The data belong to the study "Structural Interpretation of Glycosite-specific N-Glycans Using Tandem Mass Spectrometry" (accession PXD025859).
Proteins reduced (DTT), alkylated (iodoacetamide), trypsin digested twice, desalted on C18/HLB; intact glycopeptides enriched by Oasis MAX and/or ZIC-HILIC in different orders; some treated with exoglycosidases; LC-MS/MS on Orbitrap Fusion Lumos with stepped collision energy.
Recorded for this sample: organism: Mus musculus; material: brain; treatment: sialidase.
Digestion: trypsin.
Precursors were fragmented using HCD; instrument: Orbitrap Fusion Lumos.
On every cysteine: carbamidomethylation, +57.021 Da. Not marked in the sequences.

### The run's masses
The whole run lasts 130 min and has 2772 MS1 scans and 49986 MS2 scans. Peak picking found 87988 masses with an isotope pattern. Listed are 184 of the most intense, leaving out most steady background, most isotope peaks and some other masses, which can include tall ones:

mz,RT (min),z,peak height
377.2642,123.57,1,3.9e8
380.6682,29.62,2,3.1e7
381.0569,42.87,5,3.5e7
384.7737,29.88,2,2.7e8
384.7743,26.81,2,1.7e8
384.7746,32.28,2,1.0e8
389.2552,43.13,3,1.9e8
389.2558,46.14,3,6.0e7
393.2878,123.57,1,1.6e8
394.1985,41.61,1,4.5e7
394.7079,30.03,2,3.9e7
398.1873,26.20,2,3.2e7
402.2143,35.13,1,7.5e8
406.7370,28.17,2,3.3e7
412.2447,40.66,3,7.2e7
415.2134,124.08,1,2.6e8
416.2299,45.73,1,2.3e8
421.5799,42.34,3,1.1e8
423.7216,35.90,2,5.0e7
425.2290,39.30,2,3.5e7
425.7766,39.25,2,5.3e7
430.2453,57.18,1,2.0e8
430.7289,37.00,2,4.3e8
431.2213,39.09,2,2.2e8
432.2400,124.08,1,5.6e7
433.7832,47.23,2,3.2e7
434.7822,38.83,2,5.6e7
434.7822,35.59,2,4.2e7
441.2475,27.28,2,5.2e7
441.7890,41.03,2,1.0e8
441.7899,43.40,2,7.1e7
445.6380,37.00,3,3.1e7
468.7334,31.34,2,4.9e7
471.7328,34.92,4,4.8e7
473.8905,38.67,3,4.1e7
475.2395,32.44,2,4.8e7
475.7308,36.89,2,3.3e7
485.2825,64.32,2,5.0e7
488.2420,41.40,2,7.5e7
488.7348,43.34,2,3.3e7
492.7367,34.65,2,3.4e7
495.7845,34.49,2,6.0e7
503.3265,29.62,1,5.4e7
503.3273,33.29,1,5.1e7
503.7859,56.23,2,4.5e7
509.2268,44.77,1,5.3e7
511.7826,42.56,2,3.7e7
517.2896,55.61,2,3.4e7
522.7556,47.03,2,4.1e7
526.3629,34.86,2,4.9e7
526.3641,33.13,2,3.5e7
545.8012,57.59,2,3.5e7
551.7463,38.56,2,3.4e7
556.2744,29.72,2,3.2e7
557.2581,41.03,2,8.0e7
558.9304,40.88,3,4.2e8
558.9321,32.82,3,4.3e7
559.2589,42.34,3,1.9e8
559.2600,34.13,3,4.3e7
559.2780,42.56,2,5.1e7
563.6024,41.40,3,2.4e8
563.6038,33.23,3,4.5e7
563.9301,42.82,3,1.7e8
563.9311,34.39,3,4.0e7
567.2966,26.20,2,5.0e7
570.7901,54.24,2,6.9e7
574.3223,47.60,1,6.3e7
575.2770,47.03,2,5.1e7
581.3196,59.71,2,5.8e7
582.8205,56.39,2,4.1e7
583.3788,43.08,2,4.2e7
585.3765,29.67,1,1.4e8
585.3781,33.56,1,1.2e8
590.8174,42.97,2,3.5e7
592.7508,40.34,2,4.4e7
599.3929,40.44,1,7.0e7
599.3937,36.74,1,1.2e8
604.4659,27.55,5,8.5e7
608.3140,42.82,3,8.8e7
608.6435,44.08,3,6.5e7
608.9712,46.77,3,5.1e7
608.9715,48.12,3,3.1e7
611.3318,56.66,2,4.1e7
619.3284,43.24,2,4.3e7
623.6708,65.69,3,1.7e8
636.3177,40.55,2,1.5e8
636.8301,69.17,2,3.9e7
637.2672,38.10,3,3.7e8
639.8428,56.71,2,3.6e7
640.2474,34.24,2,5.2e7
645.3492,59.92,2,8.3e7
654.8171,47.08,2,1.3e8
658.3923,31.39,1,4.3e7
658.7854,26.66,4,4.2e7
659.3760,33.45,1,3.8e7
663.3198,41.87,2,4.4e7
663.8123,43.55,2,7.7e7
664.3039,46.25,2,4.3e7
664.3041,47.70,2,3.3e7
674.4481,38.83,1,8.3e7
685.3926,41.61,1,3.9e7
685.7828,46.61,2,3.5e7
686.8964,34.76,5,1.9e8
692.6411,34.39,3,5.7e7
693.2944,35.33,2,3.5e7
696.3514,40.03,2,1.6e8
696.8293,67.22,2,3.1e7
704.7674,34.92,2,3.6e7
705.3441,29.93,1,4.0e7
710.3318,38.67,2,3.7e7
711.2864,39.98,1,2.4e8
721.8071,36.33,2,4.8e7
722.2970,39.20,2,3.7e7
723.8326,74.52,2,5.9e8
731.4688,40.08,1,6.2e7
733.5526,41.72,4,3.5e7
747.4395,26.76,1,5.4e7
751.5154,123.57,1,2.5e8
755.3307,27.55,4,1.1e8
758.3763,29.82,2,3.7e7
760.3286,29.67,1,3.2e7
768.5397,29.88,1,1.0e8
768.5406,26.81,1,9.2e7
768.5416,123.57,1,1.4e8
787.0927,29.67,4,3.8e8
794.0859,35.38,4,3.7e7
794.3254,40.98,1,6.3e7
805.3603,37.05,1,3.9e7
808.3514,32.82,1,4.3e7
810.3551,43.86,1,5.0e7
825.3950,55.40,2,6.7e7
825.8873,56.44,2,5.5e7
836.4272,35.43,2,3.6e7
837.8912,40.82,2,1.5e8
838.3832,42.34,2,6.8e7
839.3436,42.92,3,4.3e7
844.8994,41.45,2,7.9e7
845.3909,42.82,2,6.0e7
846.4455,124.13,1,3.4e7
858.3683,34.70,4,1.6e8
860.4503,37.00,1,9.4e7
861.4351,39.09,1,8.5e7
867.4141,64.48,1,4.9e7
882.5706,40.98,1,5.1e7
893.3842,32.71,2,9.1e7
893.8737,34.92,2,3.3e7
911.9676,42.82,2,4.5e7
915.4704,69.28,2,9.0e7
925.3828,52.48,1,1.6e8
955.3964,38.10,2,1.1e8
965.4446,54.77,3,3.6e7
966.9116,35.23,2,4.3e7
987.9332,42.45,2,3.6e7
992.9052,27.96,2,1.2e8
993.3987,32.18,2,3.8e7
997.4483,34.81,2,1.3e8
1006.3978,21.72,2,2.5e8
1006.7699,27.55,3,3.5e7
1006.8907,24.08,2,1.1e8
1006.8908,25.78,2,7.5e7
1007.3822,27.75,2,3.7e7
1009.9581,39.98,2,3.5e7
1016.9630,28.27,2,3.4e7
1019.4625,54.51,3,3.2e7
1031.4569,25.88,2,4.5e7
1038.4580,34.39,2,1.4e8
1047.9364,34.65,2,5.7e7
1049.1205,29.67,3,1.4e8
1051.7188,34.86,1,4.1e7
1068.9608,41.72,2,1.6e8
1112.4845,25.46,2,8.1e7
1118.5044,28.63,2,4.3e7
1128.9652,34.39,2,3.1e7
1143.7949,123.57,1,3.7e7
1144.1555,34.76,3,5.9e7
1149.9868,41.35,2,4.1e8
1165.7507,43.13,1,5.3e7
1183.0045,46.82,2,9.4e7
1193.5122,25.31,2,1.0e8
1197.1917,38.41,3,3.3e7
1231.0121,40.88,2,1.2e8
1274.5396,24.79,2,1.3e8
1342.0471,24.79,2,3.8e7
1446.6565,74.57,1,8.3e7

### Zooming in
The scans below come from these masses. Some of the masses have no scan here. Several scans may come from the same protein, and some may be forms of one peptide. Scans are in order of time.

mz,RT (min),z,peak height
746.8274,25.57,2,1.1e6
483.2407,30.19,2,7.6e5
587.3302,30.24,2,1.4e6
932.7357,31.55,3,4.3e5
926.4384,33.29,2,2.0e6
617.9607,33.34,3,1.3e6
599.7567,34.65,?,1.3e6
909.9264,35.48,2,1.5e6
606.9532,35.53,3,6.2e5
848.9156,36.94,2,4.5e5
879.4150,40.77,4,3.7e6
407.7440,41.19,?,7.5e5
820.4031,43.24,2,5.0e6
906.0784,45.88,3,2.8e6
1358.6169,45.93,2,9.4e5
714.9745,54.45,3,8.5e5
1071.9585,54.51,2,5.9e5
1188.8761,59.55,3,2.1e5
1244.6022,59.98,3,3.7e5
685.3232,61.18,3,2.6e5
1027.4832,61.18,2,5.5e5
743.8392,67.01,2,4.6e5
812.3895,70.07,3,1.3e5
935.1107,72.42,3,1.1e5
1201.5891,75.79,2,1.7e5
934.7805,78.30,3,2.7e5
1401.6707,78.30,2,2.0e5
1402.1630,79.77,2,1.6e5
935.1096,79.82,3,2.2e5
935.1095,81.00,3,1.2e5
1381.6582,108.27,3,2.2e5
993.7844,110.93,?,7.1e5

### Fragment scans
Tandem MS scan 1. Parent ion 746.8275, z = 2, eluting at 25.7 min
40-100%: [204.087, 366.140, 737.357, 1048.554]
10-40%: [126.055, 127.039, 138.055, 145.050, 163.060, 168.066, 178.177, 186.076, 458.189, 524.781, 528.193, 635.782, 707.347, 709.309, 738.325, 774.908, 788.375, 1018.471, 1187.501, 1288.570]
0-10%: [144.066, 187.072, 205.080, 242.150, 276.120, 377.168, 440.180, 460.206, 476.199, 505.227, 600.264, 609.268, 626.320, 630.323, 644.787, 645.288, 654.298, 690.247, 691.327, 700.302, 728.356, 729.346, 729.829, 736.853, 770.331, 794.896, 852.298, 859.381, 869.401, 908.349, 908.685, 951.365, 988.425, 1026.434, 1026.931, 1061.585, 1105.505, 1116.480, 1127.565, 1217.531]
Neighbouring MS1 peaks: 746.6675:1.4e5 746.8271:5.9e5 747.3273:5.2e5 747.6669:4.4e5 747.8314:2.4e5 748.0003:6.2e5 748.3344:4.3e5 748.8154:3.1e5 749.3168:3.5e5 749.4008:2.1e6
Assigned peaks: y2 = 205.080, y3 = 276.120, y4 = 377.168, y6 = 505.227, b9 = 859.381, b10 = 988.425, b12 = 1116.480, b13 = 1217.531, b13^2 = 609.268, b14 = 1288.570, b14^2 = 644.787, b15^2 = 709.309, y2-H2O = 187.072, b8-H2O = 770.331, b13-H2O^2 = 600.264, b14-H2O^2 = 635.782, b15-H2O^2 = 700.302, b14^2 13C = 645.288
Candidate: KESGEGAEAEGATAEG (prob. 90%)

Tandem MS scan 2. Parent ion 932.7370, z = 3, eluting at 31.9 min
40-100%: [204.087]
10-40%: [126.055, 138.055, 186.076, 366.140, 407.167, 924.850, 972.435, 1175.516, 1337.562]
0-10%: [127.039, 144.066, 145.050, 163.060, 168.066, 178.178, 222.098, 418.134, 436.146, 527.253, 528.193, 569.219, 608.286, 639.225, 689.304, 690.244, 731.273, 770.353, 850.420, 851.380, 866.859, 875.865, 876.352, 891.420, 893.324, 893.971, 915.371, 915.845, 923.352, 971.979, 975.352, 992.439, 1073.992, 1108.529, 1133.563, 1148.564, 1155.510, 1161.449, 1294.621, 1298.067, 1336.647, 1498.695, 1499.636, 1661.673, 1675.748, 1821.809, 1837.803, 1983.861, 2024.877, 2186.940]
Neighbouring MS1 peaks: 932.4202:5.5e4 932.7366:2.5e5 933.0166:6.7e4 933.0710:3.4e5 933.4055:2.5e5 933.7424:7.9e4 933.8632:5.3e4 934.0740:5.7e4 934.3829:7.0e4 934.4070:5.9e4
Assigned peaks: none
Candidate: unknown

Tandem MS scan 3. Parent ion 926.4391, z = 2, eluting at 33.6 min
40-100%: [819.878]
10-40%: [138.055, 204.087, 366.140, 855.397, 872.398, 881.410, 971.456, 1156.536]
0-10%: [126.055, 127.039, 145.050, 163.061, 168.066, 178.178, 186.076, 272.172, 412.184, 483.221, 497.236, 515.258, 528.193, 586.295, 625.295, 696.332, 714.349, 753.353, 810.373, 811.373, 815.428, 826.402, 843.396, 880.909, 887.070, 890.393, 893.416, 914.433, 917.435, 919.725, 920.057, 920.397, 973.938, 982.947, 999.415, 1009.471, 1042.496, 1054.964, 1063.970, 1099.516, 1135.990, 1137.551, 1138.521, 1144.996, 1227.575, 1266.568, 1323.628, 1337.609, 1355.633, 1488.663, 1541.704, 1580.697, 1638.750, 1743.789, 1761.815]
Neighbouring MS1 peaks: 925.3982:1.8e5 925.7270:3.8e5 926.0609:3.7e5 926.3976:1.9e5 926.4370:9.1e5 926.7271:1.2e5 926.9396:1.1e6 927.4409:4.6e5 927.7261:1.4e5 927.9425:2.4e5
Assigned peaks: y2 = 272.172, y5 = 515.258, y6 = 586.295, y8 = 714.349, y9 = 843.396, y10 = 914.433, y11 = 971.456, y12 = 1042.496, y13 = 1099.516, y14 = 1156.536, y15 = 1227.575, y16 = 1355.633, y18 = 1541.704, y19 = 1638.750, y19^2 = 819.878, y20^2 = 855.397, b6 = 497.236, b7 = 625.295, b8 = 696.332, b9 = 753.353, b10 = 810.373, b11 = 881.410, b13 = 1009.471, b14 = 1138.521, b16 = 1266.568, b17 = 1337.609, b20 = 1580.697, p-H2O^2 = 917.435, PGEQ internal = 412.184, PGEQA internal = 483.221
Candidate: AAAPGEQAGGAGAEGAAGGEPR (prob. 99%)

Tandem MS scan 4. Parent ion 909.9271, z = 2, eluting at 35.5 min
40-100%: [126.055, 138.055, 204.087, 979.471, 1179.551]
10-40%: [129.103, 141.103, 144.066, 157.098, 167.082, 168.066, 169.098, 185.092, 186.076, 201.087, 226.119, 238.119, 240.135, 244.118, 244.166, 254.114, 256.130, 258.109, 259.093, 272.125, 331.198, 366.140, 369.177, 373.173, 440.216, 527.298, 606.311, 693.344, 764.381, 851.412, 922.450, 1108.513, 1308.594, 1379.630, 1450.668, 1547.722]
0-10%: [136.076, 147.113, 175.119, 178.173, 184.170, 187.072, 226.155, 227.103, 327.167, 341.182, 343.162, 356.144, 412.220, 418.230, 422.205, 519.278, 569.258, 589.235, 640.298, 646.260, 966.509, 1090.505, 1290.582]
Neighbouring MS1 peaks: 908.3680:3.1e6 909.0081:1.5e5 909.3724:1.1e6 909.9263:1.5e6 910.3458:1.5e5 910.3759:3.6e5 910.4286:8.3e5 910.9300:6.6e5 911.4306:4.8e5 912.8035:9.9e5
Assigned peaks: y1 = 147.113, y2 = 244.166, y3 = 331.198, y4 = 418.230, y5 = 519.278, y6 = 606.311, y7 = 693.344, y8 = 764.381, y9 = 851.412, y10 = 922.450, y11 = 979.471, y12 = 1108.513, y13 = 1179.551, y14 = 1308.594, y15 = 1379.630, y16 = 1450.668, y17 = 1547.722, b2 = 185.092, b3 = 272.125, b4 = 369.177, b5 = 440.216, b7 = 640.298, y1-H2O = 129.103, y2-H2O = 226.155, y12-H2O = 1090.505, y14-H2O = 1290.582, b2-H2O = 167.082, b3-H2O = 254.114, b5-H2O = 422.205, a2 = 157.098, a4 = 341.182, a5 = 412.220, PA-CO internal = 141.103, PA internal = 169.098, EG internal = 187.072, AE internal = 201.087, SPA-H2O internal = 238.119, PAA internal = 240.135, SPA internal = 256.130, AEG internal = 258.109, SPAA internal = 327.167, SSPA internal = 343.162, TSSP internal = 373.173, PAAEAE internal = 569.258
Candidate: PSSPAAEAEGASASSTSSPK (prob. 99%)

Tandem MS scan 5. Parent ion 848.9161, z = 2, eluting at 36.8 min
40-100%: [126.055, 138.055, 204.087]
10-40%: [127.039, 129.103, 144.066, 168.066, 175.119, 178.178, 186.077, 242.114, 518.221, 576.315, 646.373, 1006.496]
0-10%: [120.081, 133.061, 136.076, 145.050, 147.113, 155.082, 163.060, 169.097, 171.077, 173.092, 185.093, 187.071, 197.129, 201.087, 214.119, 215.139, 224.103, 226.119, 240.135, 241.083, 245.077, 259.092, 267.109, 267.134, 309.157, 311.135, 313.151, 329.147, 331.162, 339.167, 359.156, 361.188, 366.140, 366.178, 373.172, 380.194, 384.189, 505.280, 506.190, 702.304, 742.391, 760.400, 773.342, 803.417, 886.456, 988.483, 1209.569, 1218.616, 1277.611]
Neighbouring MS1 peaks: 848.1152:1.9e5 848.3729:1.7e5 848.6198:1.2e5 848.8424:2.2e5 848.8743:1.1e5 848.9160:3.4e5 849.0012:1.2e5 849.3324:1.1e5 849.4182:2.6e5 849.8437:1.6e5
Assigned peaks: y2 = 133.061, y7 = 518.221, y9 = 702.304, y10 = 773.342, b4 = 331.162, y16-H2O = 1277.611, b3-H2O = 242.114, b4-H2O = 313.151, b5-H2O = 384.189
Candidate: ASTAAPVASPAAPSPGSSGGG (prob. 80%)

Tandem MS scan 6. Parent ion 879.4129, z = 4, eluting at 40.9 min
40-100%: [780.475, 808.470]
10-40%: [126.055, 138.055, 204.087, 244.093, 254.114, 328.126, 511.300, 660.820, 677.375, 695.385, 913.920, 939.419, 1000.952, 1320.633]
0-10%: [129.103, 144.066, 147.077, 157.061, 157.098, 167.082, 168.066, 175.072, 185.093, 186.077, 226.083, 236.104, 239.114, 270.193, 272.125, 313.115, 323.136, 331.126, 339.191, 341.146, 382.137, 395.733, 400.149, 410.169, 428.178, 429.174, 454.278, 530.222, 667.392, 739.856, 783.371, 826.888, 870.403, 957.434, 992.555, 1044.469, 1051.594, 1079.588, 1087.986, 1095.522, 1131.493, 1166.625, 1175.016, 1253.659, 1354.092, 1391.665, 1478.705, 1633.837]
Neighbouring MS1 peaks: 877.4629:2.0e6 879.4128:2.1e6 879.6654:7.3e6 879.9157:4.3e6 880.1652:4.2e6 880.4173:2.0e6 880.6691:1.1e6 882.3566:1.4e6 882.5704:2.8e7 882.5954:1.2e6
Assigned peaks: y10 = 992.555, y11 = 1079.588, b19^2 = 1131.493, b20^2 = 1175.016, b9-NH3 = 1044.469
Candidate: FSPIQ(+0.98)ESRDLEPDYSTYMTSSSTSSLGGITTR (prob. 30%)

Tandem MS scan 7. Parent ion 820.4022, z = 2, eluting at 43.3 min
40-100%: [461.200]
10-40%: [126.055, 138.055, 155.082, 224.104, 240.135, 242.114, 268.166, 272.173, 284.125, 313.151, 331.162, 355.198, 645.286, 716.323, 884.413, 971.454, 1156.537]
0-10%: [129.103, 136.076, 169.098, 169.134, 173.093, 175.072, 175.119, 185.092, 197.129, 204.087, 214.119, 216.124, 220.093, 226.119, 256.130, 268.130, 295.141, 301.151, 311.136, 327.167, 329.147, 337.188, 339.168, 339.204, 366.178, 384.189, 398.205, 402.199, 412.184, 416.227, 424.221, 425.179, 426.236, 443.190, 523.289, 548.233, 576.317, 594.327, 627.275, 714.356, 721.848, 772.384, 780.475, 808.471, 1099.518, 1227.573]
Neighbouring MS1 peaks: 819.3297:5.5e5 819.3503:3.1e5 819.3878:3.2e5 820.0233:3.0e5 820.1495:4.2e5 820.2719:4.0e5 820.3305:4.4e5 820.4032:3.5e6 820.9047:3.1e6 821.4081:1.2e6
Assigned peaks: y3 = 220.093, y6 = 461.200, y7 = 548.233, y8 = 645.286, y9 = 716.323, y11 = 884.413, y12 = 971.454, b4 = 331.162, b5 = 402.199, y6-H2O = 443.190, y8-H2O = 627.275, b3-H2O = 242.114, b4-H2O = 313.151, b5-H2O = 384.189, PG internal = 155.082, AP internal = 169.098, PV-CO internal = 169.134, TA internal = 173.093, SS internal = 175.072, SP internal = 185.092, PV internal = 197.129, AAP internal = 240.135, ASP internal = 256.130, APV internal = 268.166, ASPA internal = 327.167, SPGS internal = 329.147, PAAP internal = 337.188, PSPG internal = 339.168, AAPV internal = 339.204, PVAS internal = 355.198, PAAPS internal = 424.221, PVASPA internal = 523.289
Candidate: ASTAAPVASPAAPSPGSSGG (prob. 90%)

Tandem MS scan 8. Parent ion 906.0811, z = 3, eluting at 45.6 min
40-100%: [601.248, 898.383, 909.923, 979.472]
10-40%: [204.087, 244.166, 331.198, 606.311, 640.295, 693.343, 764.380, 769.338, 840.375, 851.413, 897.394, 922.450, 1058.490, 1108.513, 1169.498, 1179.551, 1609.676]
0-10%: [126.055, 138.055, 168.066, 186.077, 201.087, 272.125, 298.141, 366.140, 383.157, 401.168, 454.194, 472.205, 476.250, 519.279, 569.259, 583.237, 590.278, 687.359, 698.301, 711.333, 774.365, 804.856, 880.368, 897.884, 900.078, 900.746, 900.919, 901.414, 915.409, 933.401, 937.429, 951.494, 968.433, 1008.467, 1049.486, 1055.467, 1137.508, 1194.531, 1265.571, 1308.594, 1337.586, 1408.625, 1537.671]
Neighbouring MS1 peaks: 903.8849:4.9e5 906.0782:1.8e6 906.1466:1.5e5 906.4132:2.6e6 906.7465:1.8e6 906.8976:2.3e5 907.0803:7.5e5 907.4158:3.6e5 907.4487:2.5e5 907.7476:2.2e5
Relative to scan 4, this peptide measures about 897.38 Da heavier. The peaks in common include that scan's y7, y8, y9, y10, y11, y12, y13 and y14. Shifted by that mass: that scan's b3 to 1169.498 (b12 here), b5 to 1337.586 (b14 here), b7 to 1537.671 (b16 here).
Assigned peaks: y2 = 244.166, y3 = 331.198, y5 = 519.279, y6 = 606.311, y7 = 693.343, y8 = 764.380, y9 = 851.413, y10 = 922.450, y11 = 979.472, y12 = 1108.513, y13 = 1179.551, y13^2 = 590.278, y14 = 1308.594, y17^2 = 774.365, y20^2 = 909.923, y23^2 = 1058.490, b2 = 201.087, b3 = 272.125, b4 = 401.168, b5 = 472.205, b6 = 601.248, b7 = 698.301, b8 = 769.338, b9 = 898.383, b12 = 1169.498, b14 = 1337.586, b15 = 1408.625, b16 = 1537.671, y20-H2O^2 = 900.919, y20-NH3^2 = 901.414, y23-H2O^2 = 1049.486, b4-H2O = 383.157, b5-H2O = 454.194, b6-H2O = 583.237, b9-H2O = 880.368, p-H2O^3 = 900.078, AEP internal = 298.141, PAEPSS internal = 569.259
Candidate: EAAEAEPAEPSSPAAEAEGASASSTSSPK (prob. 98%)

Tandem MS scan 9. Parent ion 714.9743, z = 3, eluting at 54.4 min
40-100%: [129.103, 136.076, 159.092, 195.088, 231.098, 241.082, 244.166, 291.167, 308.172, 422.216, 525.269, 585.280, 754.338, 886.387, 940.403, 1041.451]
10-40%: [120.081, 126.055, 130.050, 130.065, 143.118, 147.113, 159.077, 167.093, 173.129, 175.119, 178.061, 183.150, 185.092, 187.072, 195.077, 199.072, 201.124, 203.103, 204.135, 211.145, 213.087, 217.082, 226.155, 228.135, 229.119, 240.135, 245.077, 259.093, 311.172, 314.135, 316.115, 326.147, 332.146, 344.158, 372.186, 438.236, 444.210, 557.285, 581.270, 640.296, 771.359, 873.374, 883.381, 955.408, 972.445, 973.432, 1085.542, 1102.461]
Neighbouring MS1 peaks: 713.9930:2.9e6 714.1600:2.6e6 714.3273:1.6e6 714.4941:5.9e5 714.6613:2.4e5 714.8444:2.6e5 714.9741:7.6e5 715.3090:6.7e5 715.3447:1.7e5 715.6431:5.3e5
Assigned peaks: y1 = 147.113, y2 = 204.135, y3 = 291.167, y4 = 438.236, y5 = 525.269, y6 = 640.296, y7 = 754.338, y8 = 883.381, y9 = 940.403, y10 = 1041.451, b2 = 195.088, b3 = 308.172, b4 = 422.216, b5 = 585.280, b6 = 771.359, b7 = 886.387, b9 = 1102.461, y1-H2O = 129.103, b8-H2O = 955.408, a2 = 167.093, a5 = 557.285, TG internal = 159.077, GE internal = 187.072, SE-H2O internal = 199.072, ET-CO internal = 203.103, ET-H2O internal = 213.087, SE internal = 217.082, IN internal = 228.135, ET internal = 231.098, imm F = 120.081, imm Y = 136.076, imm W = 159.092
Candidate: GHINYWDSETGENDSFSGK (prob. 99%)

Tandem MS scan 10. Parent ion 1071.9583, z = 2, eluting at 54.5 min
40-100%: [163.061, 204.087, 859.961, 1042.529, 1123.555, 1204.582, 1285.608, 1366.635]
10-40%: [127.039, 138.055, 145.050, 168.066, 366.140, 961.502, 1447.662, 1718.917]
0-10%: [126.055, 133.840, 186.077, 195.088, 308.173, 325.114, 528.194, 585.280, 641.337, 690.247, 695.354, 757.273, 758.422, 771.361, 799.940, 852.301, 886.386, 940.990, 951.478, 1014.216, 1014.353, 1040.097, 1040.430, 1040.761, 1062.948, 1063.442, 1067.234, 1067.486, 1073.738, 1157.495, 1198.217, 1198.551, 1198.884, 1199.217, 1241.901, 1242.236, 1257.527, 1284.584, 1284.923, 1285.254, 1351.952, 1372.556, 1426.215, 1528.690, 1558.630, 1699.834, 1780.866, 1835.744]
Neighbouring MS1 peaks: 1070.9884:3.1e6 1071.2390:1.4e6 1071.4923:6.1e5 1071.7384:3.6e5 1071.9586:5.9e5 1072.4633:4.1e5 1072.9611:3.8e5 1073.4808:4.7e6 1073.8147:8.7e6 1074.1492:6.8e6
Assigned peaks: y12 = 1257.527, y13 = 1372.556, y14 = 1558.630, y16 = 1835.744, b2 = 195.088, b3 = 308.173, b5 = 585.280, b6 = 771.361, b7 = 886.386, p-H2O^2 = 1062.948, p-NH3^2 = 1063.442
Candidate: GHINYWDSETGENDSFSGK (prob. 30%)

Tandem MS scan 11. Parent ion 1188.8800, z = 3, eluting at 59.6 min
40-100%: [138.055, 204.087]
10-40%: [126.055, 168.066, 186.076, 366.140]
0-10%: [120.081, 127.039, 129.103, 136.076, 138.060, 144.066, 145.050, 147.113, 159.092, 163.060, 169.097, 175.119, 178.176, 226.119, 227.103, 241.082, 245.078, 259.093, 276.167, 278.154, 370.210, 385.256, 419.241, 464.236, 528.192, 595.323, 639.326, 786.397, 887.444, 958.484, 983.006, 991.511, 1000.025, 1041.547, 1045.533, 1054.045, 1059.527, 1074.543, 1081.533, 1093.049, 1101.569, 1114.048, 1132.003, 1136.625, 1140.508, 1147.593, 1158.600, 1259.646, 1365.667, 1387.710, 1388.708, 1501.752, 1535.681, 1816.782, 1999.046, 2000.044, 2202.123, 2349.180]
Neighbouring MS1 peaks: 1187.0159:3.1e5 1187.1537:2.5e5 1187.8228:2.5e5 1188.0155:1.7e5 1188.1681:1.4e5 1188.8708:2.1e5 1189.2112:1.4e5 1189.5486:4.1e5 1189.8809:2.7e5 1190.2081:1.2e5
Assigned peaks: y1 = 175.119, y3 = 419.241, y5 = 639.326, y6 = 786.397, y7 = 887.444, y8 = 958.484, y9 = 1059.527, y10 = 1158.600, y11 = 1259.646, y12 = 1387.710, y13 = 1501.752, b4 = 370.210, b6-NH3 = 595.323, a2 = 129.103, HexNAc fragment oxonium = 138.055, HexNAc fragment oxonium = 144.066, HexNAc-2H2O oxonium = 168.066, HexNAc-H2O oxonium = 186.076, HexNAc oxonium = 204.087, HexHexNAc oxonium = 366.140, Hex2HexNAc oxonium = 528.192, Y0^2 = 1000.025, Y1^2 = 1101.569, Y0 = 1999.046, Y1 = 2202.123, imm F = 120.081, imm Y = 136.076, y12 13C = 1388.708, Y0 13C = 2000.044
Candidate: VGVNKNQTVTATFGYPFR, glycosylated (about 1566 Da of glycan, composition uncertain) (prob. 90%)

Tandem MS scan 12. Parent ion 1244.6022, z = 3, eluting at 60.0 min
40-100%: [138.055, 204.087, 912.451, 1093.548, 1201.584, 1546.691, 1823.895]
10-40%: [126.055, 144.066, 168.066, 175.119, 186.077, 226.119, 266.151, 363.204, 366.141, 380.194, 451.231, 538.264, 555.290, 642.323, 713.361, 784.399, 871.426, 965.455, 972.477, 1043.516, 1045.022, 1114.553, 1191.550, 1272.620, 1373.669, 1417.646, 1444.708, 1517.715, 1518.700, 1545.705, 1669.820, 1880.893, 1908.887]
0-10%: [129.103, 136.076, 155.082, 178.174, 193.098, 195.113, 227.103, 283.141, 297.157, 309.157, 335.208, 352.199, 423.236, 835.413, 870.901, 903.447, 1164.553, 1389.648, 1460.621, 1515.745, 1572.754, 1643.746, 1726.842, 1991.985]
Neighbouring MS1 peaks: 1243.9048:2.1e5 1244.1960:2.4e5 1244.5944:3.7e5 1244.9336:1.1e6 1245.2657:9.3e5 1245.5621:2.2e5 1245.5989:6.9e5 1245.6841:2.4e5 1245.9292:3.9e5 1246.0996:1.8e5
Assigned peaks: y1 = 175.119, b13 = 1517.715
Candidate: KVVCNLCGFNPMPHIVEVQEWLCLNCQTQR at M+2 (prob. 30%) or CSDGDGLAPPQHLIRVEGNLYPEYPEDRQTFR at M+2 (prob. 5%)

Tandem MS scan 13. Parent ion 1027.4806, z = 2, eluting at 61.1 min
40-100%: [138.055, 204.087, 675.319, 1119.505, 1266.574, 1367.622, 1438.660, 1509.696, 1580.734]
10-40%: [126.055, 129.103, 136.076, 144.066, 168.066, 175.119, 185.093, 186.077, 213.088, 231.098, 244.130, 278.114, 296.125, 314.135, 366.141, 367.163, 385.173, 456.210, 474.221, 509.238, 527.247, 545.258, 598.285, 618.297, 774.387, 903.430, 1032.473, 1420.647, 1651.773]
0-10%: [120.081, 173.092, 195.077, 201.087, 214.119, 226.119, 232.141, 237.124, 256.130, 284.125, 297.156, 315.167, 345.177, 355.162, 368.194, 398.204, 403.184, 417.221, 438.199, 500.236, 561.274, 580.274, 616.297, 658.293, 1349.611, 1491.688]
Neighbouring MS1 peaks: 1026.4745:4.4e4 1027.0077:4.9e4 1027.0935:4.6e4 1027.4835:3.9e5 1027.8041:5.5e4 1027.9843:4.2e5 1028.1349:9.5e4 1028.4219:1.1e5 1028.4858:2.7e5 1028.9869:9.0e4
Assigned peaks: y1 = 175.119, y2 = 232.141, y5 = 417.221, y7 = 561.274, y8 = 618.297, y9 = 675.319, y10 = 774.387, y11 = 903.430, y12 = 1032.473, y13 = 1119.505, y14 = 1266.574, y15 = 1367.622, y16 = 1438.660, y17 = 1509.696, y18 = 1580.734, y19 = 1651.773, b2 = 231.098, b4 = 403.184, b5 = 474.221, b6 = 545.258, b7 = 616.297, y9-NH3 = 658.293, y15-H2O = 1349.611, y16-H2O = 1420.647, y17-H2O = 1491.688, b2-H2O = 213.088, b3-H2O = 314.135, b4-H2O = 385.173, b5-H2O = 456.210, b6-H2O = 527.247, b7-H2O = 598.285, TA internal = 173.092, AAA internal = 214.119, TAA-H2O internal = 226.119, TAA internal = 244.130, TAAA internal = 315.167, TTAA internal = 345.177, imm F = 120.081
Candidate: Q(+0.98)TTAAAAATFSEQ(+0.98)VGGGSGGAGR (prob. 99%)

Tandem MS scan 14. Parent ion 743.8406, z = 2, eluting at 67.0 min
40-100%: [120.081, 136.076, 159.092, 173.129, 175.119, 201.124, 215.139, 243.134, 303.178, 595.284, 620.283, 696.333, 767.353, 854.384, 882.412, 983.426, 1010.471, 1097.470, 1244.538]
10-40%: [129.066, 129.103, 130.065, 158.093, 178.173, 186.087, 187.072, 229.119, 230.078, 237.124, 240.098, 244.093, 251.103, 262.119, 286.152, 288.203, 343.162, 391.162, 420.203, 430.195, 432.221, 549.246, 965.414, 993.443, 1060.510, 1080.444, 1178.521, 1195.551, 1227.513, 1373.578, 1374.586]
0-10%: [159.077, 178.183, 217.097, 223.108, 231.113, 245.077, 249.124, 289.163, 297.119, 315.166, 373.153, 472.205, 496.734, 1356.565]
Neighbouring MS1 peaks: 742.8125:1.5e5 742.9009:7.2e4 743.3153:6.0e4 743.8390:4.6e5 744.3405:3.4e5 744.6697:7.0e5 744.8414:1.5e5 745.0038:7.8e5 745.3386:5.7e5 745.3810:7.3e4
Assigned peaks: y1 = 175.119, y2 = 289.163, y3 = 420.203, y4 = 549.246, y5 = 620.283, y6 = 767.353, y7 = 854.384, y8 = 983.426, y9 = 1097.470, y10 = 1244.538, y11 = 1373.578, b2 = 243.134, y1-NH3 = 158.093, y8-H2O = 965.414, y9-NH3 = 1080.444, y10-NH3 = 1227.513, y11-NH3 = 1356.565, a2 = 215.139, Q(+0.98)FN internal = 391.162, imm F = 120.081, y11 13C = 1374.586
Candidate: IQ(+0.98)FNESFAEMNR (prob. 99%)

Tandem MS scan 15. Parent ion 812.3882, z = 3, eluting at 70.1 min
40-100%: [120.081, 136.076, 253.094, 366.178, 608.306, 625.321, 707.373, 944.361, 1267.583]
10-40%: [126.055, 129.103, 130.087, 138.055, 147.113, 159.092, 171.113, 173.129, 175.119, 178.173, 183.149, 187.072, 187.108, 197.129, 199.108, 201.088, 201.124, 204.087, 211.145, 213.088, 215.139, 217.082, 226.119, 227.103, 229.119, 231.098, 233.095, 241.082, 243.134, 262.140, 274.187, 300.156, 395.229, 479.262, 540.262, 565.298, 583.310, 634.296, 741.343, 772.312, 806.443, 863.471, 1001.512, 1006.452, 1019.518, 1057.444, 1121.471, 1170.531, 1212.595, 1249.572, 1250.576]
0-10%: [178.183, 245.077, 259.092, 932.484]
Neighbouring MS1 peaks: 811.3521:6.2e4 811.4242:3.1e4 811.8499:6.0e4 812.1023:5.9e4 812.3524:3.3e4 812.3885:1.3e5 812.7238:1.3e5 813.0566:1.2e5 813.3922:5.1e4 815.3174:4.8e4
Assigned peaks: y1 = 147.113, y2 = 262.140, y6 = 772.312, y8 = 944.361, y9 = 1057.444, y10 = 1170.531, y11 = 1267.583, y11^2 = 634.296, b2 = 253.094, b3 = 366.178, b4 = 479.262, b5 = 608.306, b6 = 707.373, b7 = 806.443, b8 = 863.471, y1-H2O = 129.103, y1-NH3 = 130.087, y11-H2O = 1249.572, b9-H2O = 932.484, b10-H2O = 1019.518, IG internal = 171.113, PL-CO internal = 183.149, EV-CO internal = 201.124, PL internal = 211.145, IE-CO internal = 215.139, Q(+0.98)D-CO internal = 217.082, EV internal = 229.119, IE internal = 243.134, Q(+0.98)D internal = 245.077, y11-H2O 13C = 1250.576
Candidate: DHIIEVVGSSMPLIGDHQ(+0.98)DEDK (prob. 95%)

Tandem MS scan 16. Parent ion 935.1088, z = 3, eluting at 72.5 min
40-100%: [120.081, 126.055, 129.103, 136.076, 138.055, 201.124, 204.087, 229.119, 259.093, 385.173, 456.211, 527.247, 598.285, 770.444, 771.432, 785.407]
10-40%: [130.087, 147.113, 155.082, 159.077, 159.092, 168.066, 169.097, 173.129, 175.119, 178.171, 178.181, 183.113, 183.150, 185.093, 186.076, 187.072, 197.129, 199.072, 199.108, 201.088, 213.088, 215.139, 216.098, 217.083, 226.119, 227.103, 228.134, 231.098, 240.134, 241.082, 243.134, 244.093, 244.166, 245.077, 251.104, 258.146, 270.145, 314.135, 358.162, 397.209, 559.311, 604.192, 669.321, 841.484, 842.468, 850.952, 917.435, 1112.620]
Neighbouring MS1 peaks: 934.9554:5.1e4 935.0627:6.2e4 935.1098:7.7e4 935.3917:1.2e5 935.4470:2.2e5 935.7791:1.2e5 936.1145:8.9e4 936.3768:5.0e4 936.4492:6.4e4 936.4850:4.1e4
Assigned peaks: y1 = 147.113, y7 = 771.432, y8 = 842.468, b2 = 229.119, y1-H2O = 129.103, y1-NH3 = 130.087, a2 = 201.124, a3 = 258.146, EVQ(+0.98) internal = 358.162, PIGE internal = 397.209, imm F = 120.081, imm Y = 136.076
Candidate: VEGDTCSLNEFSITGSTYAPIGEVQ(+0.98)K (prob. 25%) or VEGDTCSLN(+0.98)EFSITGSTYAPIGEVQK (prob. 20%) or VEGDTCSLNEFSITGSTYAPIGEVQK at M+1 (prob. 5%)

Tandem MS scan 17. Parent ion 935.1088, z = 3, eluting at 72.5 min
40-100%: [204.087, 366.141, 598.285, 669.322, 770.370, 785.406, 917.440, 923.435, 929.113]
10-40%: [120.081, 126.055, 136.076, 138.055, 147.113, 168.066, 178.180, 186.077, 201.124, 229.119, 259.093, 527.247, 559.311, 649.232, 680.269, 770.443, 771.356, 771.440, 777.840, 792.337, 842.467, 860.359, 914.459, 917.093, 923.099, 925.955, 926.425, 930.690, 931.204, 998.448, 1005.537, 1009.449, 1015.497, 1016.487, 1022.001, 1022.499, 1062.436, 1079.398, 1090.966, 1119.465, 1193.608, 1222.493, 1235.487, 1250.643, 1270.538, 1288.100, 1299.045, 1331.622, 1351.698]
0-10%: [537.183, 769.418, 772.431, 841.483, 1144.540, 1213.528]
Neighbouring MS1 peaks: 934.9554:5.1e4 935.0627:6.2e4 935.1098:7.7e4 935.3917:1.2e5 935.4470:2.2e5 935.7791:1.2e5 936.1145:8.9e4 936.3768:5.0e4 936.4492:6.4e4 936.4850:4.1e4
Assigned peaks: y1 = 147.113, y7 = 771.440, y8 = 842.467, y9 = 1005.537, y11 = 1193.608, y12 = 1250.643, y13 = 1351.698, y17^2 = 914.459, y24^2 = 1288.100, b2 = 229.119, b11-NH3 = 1235.487, a2 = 201.124, p-H2O^3 = 929.113, imm F = 120.081, imm Y = 136.076
Candidate: VEGDTCSLNEFSITGSTYAPIGEVQ(+0.98)K (prob. 40%)

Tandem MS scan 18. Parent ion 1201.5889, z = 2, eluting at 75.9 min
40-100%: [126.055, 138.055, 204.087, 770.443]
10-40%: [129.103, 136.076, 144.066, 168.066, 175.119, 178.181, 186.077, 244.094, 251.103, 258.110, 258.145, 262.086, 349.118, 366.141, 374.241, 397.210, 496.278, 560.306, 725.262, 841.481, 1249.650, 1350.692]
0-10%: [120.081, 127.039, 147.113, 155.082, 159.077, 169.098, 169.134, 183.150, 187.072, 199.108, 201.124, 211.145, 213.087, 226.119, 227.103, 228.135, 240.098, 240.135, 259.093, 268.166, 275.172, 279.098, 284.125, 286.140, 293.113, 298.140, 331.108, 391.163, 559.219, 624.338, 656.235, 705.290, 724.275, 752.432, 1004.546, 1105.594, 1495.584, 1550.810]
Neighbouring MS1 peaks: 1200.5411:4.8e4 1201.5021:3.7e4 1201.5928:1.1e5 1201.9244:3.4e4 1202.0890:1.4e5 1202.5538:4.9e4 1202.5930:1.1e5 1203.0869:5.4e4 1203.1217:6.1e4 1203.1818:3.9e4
Assigned peaks: y1 = 147.113, y2 = 275.172, y3 = 374.241, y5 = 560.306, y7 = 770.443, y8 = 841.481, y9 = 1004.546, y10 = 1105.594, y12 = 1249.650, y13 = 1350.692, y15 = 1550.810, b2 = 262.086, b3 = 349.118, b6 = 705.290, y1-H2O = 129.103, y2-NH3 = 258.145, y7-H2O = 752.432, b3-H2O = 331.108, b5-NH3 = 559.219, PIG internal = 268.166, GEV internal = 286.140, NEF internal = 391.163, PIGE internal = 397.210, PIGEV internal = 496.278, PIGEVQ internal = 624.338, imm F = 120.081, imm Y = 136.076
Candidate: TCSLNEFSITGSTYAPIGEVQK (prob. 99%)

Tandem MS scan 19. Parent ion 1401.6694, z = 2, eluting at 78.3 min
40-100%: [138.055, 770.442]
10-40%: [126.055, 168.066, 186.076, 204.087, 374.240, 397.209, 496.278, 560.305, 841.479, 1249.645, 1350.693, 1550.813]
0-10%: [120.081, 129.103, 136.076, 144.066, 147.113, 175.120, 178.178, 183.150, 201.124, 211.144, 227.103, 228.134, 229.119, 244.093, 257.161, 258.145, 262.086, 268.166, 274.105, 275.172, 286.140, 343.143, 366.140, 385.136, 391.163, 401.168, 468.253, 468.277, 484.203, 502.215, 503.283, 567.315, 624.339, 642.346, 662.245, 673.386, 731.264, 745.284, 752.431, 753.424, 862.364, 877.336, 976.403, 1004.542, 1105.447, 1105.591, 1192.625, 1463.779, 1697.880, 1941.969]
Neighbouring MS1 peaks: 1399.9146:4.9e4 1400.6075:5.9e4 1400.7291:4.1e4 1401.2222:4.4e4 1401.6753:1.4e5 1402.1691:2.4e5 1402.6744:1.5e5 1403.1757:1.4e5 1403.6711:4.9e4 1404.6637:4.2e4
Relative to scan 18, this peptide measures about 400.16 Da heavier. The peaks in common include scan 18's y5, y7, y8, y9, y10, y12, y13 and y15. Shifted by that mass: that scan's b2 to 662.245 (b6 here), b6 to 1105.447 (b10 here).
Assigned peaks: y1 = 147.113, y2 = 275.172, y3 = 374.240, y4 = 503.283, y5 = 560.305, y6 = 673.386, y7 = 770.442, y8 = 841.479, y9 = 1004.542, y10 = 1105.591, y11 = 1192.625, y12 = 1249.645, y13 = 1350.693, y14 = 1463.779, y15 = 1550.813, y16 = 1697.880, b2 = 229.119, b3 = 286.140, b4 = 401.168, b5 = 502.215, b6 = 662.245, b8 = 862.364, b9 = 976.403, b10 = 1105.447, y1-H2O = 129.103, y2-H2O = 257.161, y7-H2O = 752.431, b5-H2O = 484.203, b7-H2O = 731.264, a2 = 201.124, a3 = 258.145, PI-CO internal = 183.150, PI internal = 211.144, LN internal = 228.134, NE internal = 244.093, TC internal = 262.086, PIG internal = 268.166, GDT internal = 274.105, NEF internal = 391.163, PIGE internal = 397.209, PIGEV internal = 496.278, PIGEVQ internal = 624.339, imm F = 120.081, imm Y = 136.076
Candidate: VEGDTCSLNEFSITGSTYAPIGEVQK (prob. 99%)

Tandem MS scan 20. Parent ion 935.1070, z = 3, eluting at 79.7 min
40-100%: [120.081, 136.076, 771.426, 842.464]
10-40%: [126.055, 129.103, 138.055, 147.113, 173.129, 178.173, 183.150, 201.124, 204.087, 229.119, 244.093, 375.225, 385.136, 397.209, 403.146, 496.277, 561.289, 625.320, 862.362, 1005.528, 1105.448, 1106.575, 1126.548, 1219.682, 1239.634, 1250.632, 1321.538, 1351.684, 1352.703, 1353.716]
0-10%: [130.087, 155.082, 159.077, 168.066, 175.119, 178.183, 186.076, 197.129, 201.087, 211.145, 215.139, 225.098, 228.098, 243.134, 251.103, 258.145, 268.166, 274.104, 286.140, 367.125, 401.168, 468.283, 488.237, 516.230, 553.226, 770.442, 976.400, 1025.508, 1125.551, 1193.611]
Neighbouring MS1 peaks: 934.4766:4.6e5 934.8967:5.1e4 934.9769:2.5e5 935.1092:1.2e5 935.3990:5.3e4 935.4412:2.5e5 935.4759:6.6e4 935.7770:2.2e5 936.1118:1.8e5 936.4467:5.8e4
Relative to scan 19, the neutral mass is about 0.97 Da heavier. Shared peaks include scan 19's b2, b3, b4, b8, b9, b10 and y1. Shifted by that mass: scan 19's y3 to 375.225, y5 to 561.289, y7 to 771.426, y8 to 842.464, y9 to 1005.528.
Assigned peaks: y1 = 147.113, y3 = 375.225, y5 = 561.289, y7 = 771.426, y8 = 842.464, y9 = 1005.528, y10 = 1106.575, y11 = 1193.611, y12 = 1250.632, y13 = 1351.684, b2 = 229.119, b3 = 286.140, b4 = 401.168, b8 = 862.362, b9 = 976.400, b10 = 1105.448, y1-H2O = 129.103, y1-NH3 = 130.087, b12-H2O = 1321.538, a2 = 201.124, a3 = 258.145, TG internal = 159.077, PI-CO internal = 183.150, IT-H2O internal = 197.129, PI internal = 211.145, IT internal = 215.139, NE internal = 244.093, PIG internal = 268.166, GDT internal = 274.104, PIGE internal = 397.209, EGDT internal = 403.146, PIGEV internal = 496.277, PIGEVQ(+0.98) internal = 625.320, imm F = 120.081, imm Y = 136.076
Candidate: VEGDTCSLNEFSITGSTYAPIGEVQ(+0.98)K (prob. 98%)

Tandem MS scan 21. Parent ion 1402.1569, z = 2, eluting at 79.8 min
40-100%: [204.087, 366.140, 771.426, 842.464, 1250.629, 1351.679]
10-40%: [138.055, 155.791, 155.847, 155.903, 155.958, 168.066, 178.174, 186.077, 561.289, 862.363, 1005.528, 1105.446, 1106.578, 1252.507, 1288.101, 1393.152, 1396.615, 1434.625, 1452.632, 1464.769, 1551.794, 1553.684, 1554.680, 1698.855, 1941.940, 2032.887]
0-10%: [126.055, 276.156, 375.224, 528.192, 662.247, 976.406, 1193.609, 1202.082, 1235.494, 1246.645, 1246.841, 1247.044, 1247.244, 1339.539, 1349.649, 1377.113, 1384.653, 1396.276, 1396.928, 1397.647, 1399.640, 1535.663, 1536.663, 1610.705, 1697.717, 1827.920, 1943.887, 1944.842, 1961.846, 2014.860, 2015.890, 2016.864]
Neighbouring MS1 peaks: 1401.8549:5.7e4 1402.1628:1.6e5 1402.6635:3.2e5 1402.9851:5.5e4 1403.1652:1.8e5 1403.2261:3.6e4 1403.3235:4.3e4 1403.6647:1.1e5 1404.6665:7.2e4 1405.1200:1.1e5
Same neutral mass as scan 20, at another charge and at about the same time. Recurring here: that scan's y5, y7, y8, y9, y10, y11, y12 and y13.
Assigned peaks: y2 = 276.156, y3 = 375.224, y5 = 561.289, y7 = 771.426, y8 = 842.464, y9 = 1005.528, y10 = 1106.578, y11 = 1193.609, y12 = 1250.629, y13 = 1351.679, y14 = 1464.769, y15 = 1551.794, y16 = 1698.855, y17 = 1827.920, y18 = 1941.940, y22^2 = 1202.082, y24^2 = 1288.101, b6 = 662.247, b8 = 862.363, b9 = 976.406, b10 = 1105.446, b11 = 1252.507, b12 = 1339.539, b13 = 1452.632, b14 = 1553.684, b15 = 1610.705, b18 = 1961.846, b19 = 2032.887, b11-NH3 = 1235.494, b13-H2O = 1434.625, b14-H2O = 1535.663, b14-NH3 = 1536.663, b19-H2O = 2014.860, p-H2O^2 = 1393.152, b14 13C = 1554.680
Candidate: VEGDTCSLNEFSITGSTYAPIGEVQ(+0.98)K (prob. 99%)

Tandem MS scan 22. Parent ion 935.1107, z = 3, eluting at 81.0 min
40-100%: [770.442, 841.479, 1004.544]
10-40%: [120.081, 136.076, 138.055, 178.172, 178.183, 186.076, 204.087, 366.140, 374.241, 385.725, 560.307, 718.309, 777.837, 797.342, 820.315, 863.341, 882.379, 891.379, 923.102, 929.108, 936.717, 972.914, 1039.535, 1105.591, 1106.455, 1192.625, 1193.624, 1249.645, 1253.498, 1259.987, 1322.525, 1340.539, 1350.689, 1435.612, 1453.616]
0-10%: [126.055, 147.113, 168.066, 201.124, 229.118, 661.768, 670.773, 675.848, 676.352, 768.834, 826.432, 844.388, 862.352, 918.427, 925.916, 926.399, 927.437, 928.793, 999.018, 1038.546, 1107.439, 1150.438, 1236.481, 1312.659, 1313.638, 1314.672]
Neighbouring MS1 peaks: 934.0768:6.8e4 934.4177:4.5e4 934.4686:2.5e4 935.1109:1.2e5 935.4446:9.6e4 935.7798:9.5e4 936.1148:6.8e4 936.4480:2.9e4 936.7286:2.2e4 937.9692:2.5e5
Compared with scan 19, this peptide measures about 0.99 Da heavier. Shared peaks include scan 19's y5, y7, y8, y9, y10, y11, y12 and y13.
Assigned peaks: y1 = 147.113, y3 = 374.241, y5 = 560.307, y7 = 770.442, y7^2 = 385.725, y8 = 841.479, y9 = 1004.544, y10 = 1105.591, y11 = 1192.625, y12 = 1249.645, y13 = 1350.689, y13^2 = 675.848, b2 = 229.118, b11 = 1253.498, b12 = 1340.539, b13 = 1453.616, b11-NH3 = 1236.481, b12-H2O = 1322.525, b13-H2O = 1435.612, a2 = 201.124, p-H2O^3 = 929.108, imm F = 120.081, imm Y = 136.076, y13^2 13C = 676.352, y11 13C = 1193.624
Candidate: VEGDTCSLN(+0.98)EFSITGSTYAPIGEVQK (prob. 85%)

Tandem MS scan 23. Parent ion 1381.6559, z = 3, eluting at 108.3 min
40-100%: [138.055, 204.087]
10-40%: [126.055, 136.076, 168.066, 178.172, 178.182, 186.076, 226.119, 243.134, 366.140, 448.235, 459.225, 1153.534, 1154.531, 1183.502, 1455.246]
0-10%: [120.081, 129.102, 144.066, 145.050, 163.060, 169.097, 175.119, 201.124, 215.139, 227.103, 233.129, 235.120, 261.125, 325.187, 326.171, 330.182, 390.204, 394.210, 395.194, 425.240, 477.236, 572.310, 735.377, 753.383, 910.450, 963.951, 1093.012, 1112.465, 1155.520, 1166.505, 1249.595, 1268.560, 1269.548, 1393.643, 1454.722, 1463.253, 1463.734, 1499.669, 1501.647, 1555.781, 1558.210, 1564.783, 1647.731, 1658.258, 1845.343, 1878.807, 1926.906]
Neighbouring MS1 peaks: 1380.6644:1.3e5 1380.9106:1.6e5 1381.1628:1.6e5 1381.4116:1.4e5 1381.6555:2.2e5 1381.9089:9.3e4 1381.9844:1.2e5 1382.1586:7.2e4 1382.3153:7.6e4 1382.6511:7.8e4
Assigned peaks: none
Candidate: unidentified

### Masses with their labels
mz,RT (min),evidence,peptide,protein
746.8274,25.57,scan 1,KESGEGAEAEGATAEG,Marcks
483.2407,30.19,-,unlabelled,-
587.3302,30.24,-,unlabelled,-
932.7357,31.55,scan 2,unlabelled,-
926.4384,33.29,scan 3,AAAPGEQAGGAGAEGAAGGEPR,Marcks
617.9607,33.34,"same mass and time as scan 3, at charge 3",AAAPGEQAGGAGAEGAAGGEPR,Marcks
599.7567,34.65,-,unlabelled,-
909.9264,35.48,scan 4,PSSPAAEAEGASASSTSSPK,Marcks
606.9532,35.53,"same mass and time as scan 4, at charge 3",PSSPAAEAEGASASSTSSPK,Marcks
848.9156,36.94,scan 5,ASTAAPVASPAAPSPGSSGGG (uncertain),"Syn1, if the peptide is right"
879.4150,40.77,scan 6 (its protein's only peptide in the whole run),FSPIQ(+0.98)ESRDLEPDYSTYMTSSSTSSLGGITTR (only a guess),"PCLO, if the peptide is right (rests on one peptide)"
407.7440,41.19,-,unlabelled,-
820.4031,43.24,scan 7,ASTAAPVASPAAPSPGSSGG,Syn1
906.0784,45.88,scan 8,EAAEAEPAEPSSPAAEAEGASASSTSSPK,Marcks
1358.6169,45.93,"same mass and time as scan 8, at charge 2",EAAEAEPAEPSSPAAEAEGASASSTSSPK,Marcks
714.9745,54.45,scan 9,GHINYWDSETGENDSFSGK,Wdr1
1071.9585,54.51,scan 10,GHINYWDSETGENDSFSGK (only a guess),"Wdr1, if the peptide is right"
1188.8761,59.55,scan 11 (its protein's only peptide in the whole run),"VGVNKNQTVTATFGYPFR, glycosylated (about 1566 Da of glycan, composition uncertain)",Sypl1 (rests on one peptide)
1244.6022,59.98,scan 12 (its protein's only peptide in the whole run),KVVCNLCGFNPMPHIVEVQEWLCLNCQTQR at M+2 (only a guess),"PCLO, if the peptide is right (rests on one peptide)"
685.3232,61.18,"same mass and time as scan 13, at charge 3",Q(+0.98)TTAAAAATFSEQ(+0.98)VGGGSGGAGR,Syn1
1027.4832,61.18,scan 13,Q(+0.98)TTAAAAATFSEQ(+0.98)VGGGSGGAGR,Syn1
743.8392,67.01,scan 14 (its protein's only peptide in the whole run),IQ(+0.98)FNESFAEMNR,Cox4i1 (rests on one peptide)
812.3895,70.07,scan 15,DHIIEVVGSSMPLIGDHQ(+0.98)DEDK,Syn1
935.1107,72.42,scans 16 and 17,VEGDTCSLNEFSITGSTYAPIGEVQ(+0.98)K (only a guess),"Atp2a2, if the peptide is right"
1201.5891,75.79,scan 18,TCSLNEFSITGSTYAPIGEVQK,Atp2a2
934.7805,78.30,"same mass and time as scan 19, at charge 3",VEGDTCSLNEFSITGSTYAPIGEVQK,Atp2a2
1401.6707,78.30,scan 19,VEGDTCSLNEFSITGSTYAPIGEVQK,Atp2a2
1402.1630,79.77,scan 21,VEGDTCSLNEFSITGSTYAPIGEVQ(+0.98)K,Atp2a2
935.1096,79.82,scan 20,VEGDTCSLNEFSITGSTYAPIGEVQ(+0.98)K,Atp2a2
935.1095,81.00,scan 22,VEGDTCSLN(+0.98)EFSITGSTYAPIGEVQK,Atp2a2
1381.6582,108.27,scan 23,unlabelled,-
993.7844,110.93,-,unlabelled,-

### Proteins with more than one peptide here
- Scans 1, 3, 4 and 8: 4 peptides of Myristoylated alanine-rich C-kinase substrate (Marcks, P26645). These scans cover residues 102-130, 169-184 and 198-219 of its 309 residues.
- Scans 7, 13 and 15: 3 peptides of Synapsin-1 (Syn1, O88935). These scans cover residues 54-73, 86-108 and 382-403 of its 706 residues. Scan 5 may belong here too.
- Scans 18, 19, 20, 21 and 22: 2 peptides of Sarcoplasmic/endoplasmic reticulum calcium ATPase 2 (Atp2a2, O55143). These scans cover residues 372-397 of its 1044 residues. Scans 16 and 17 may belong here too.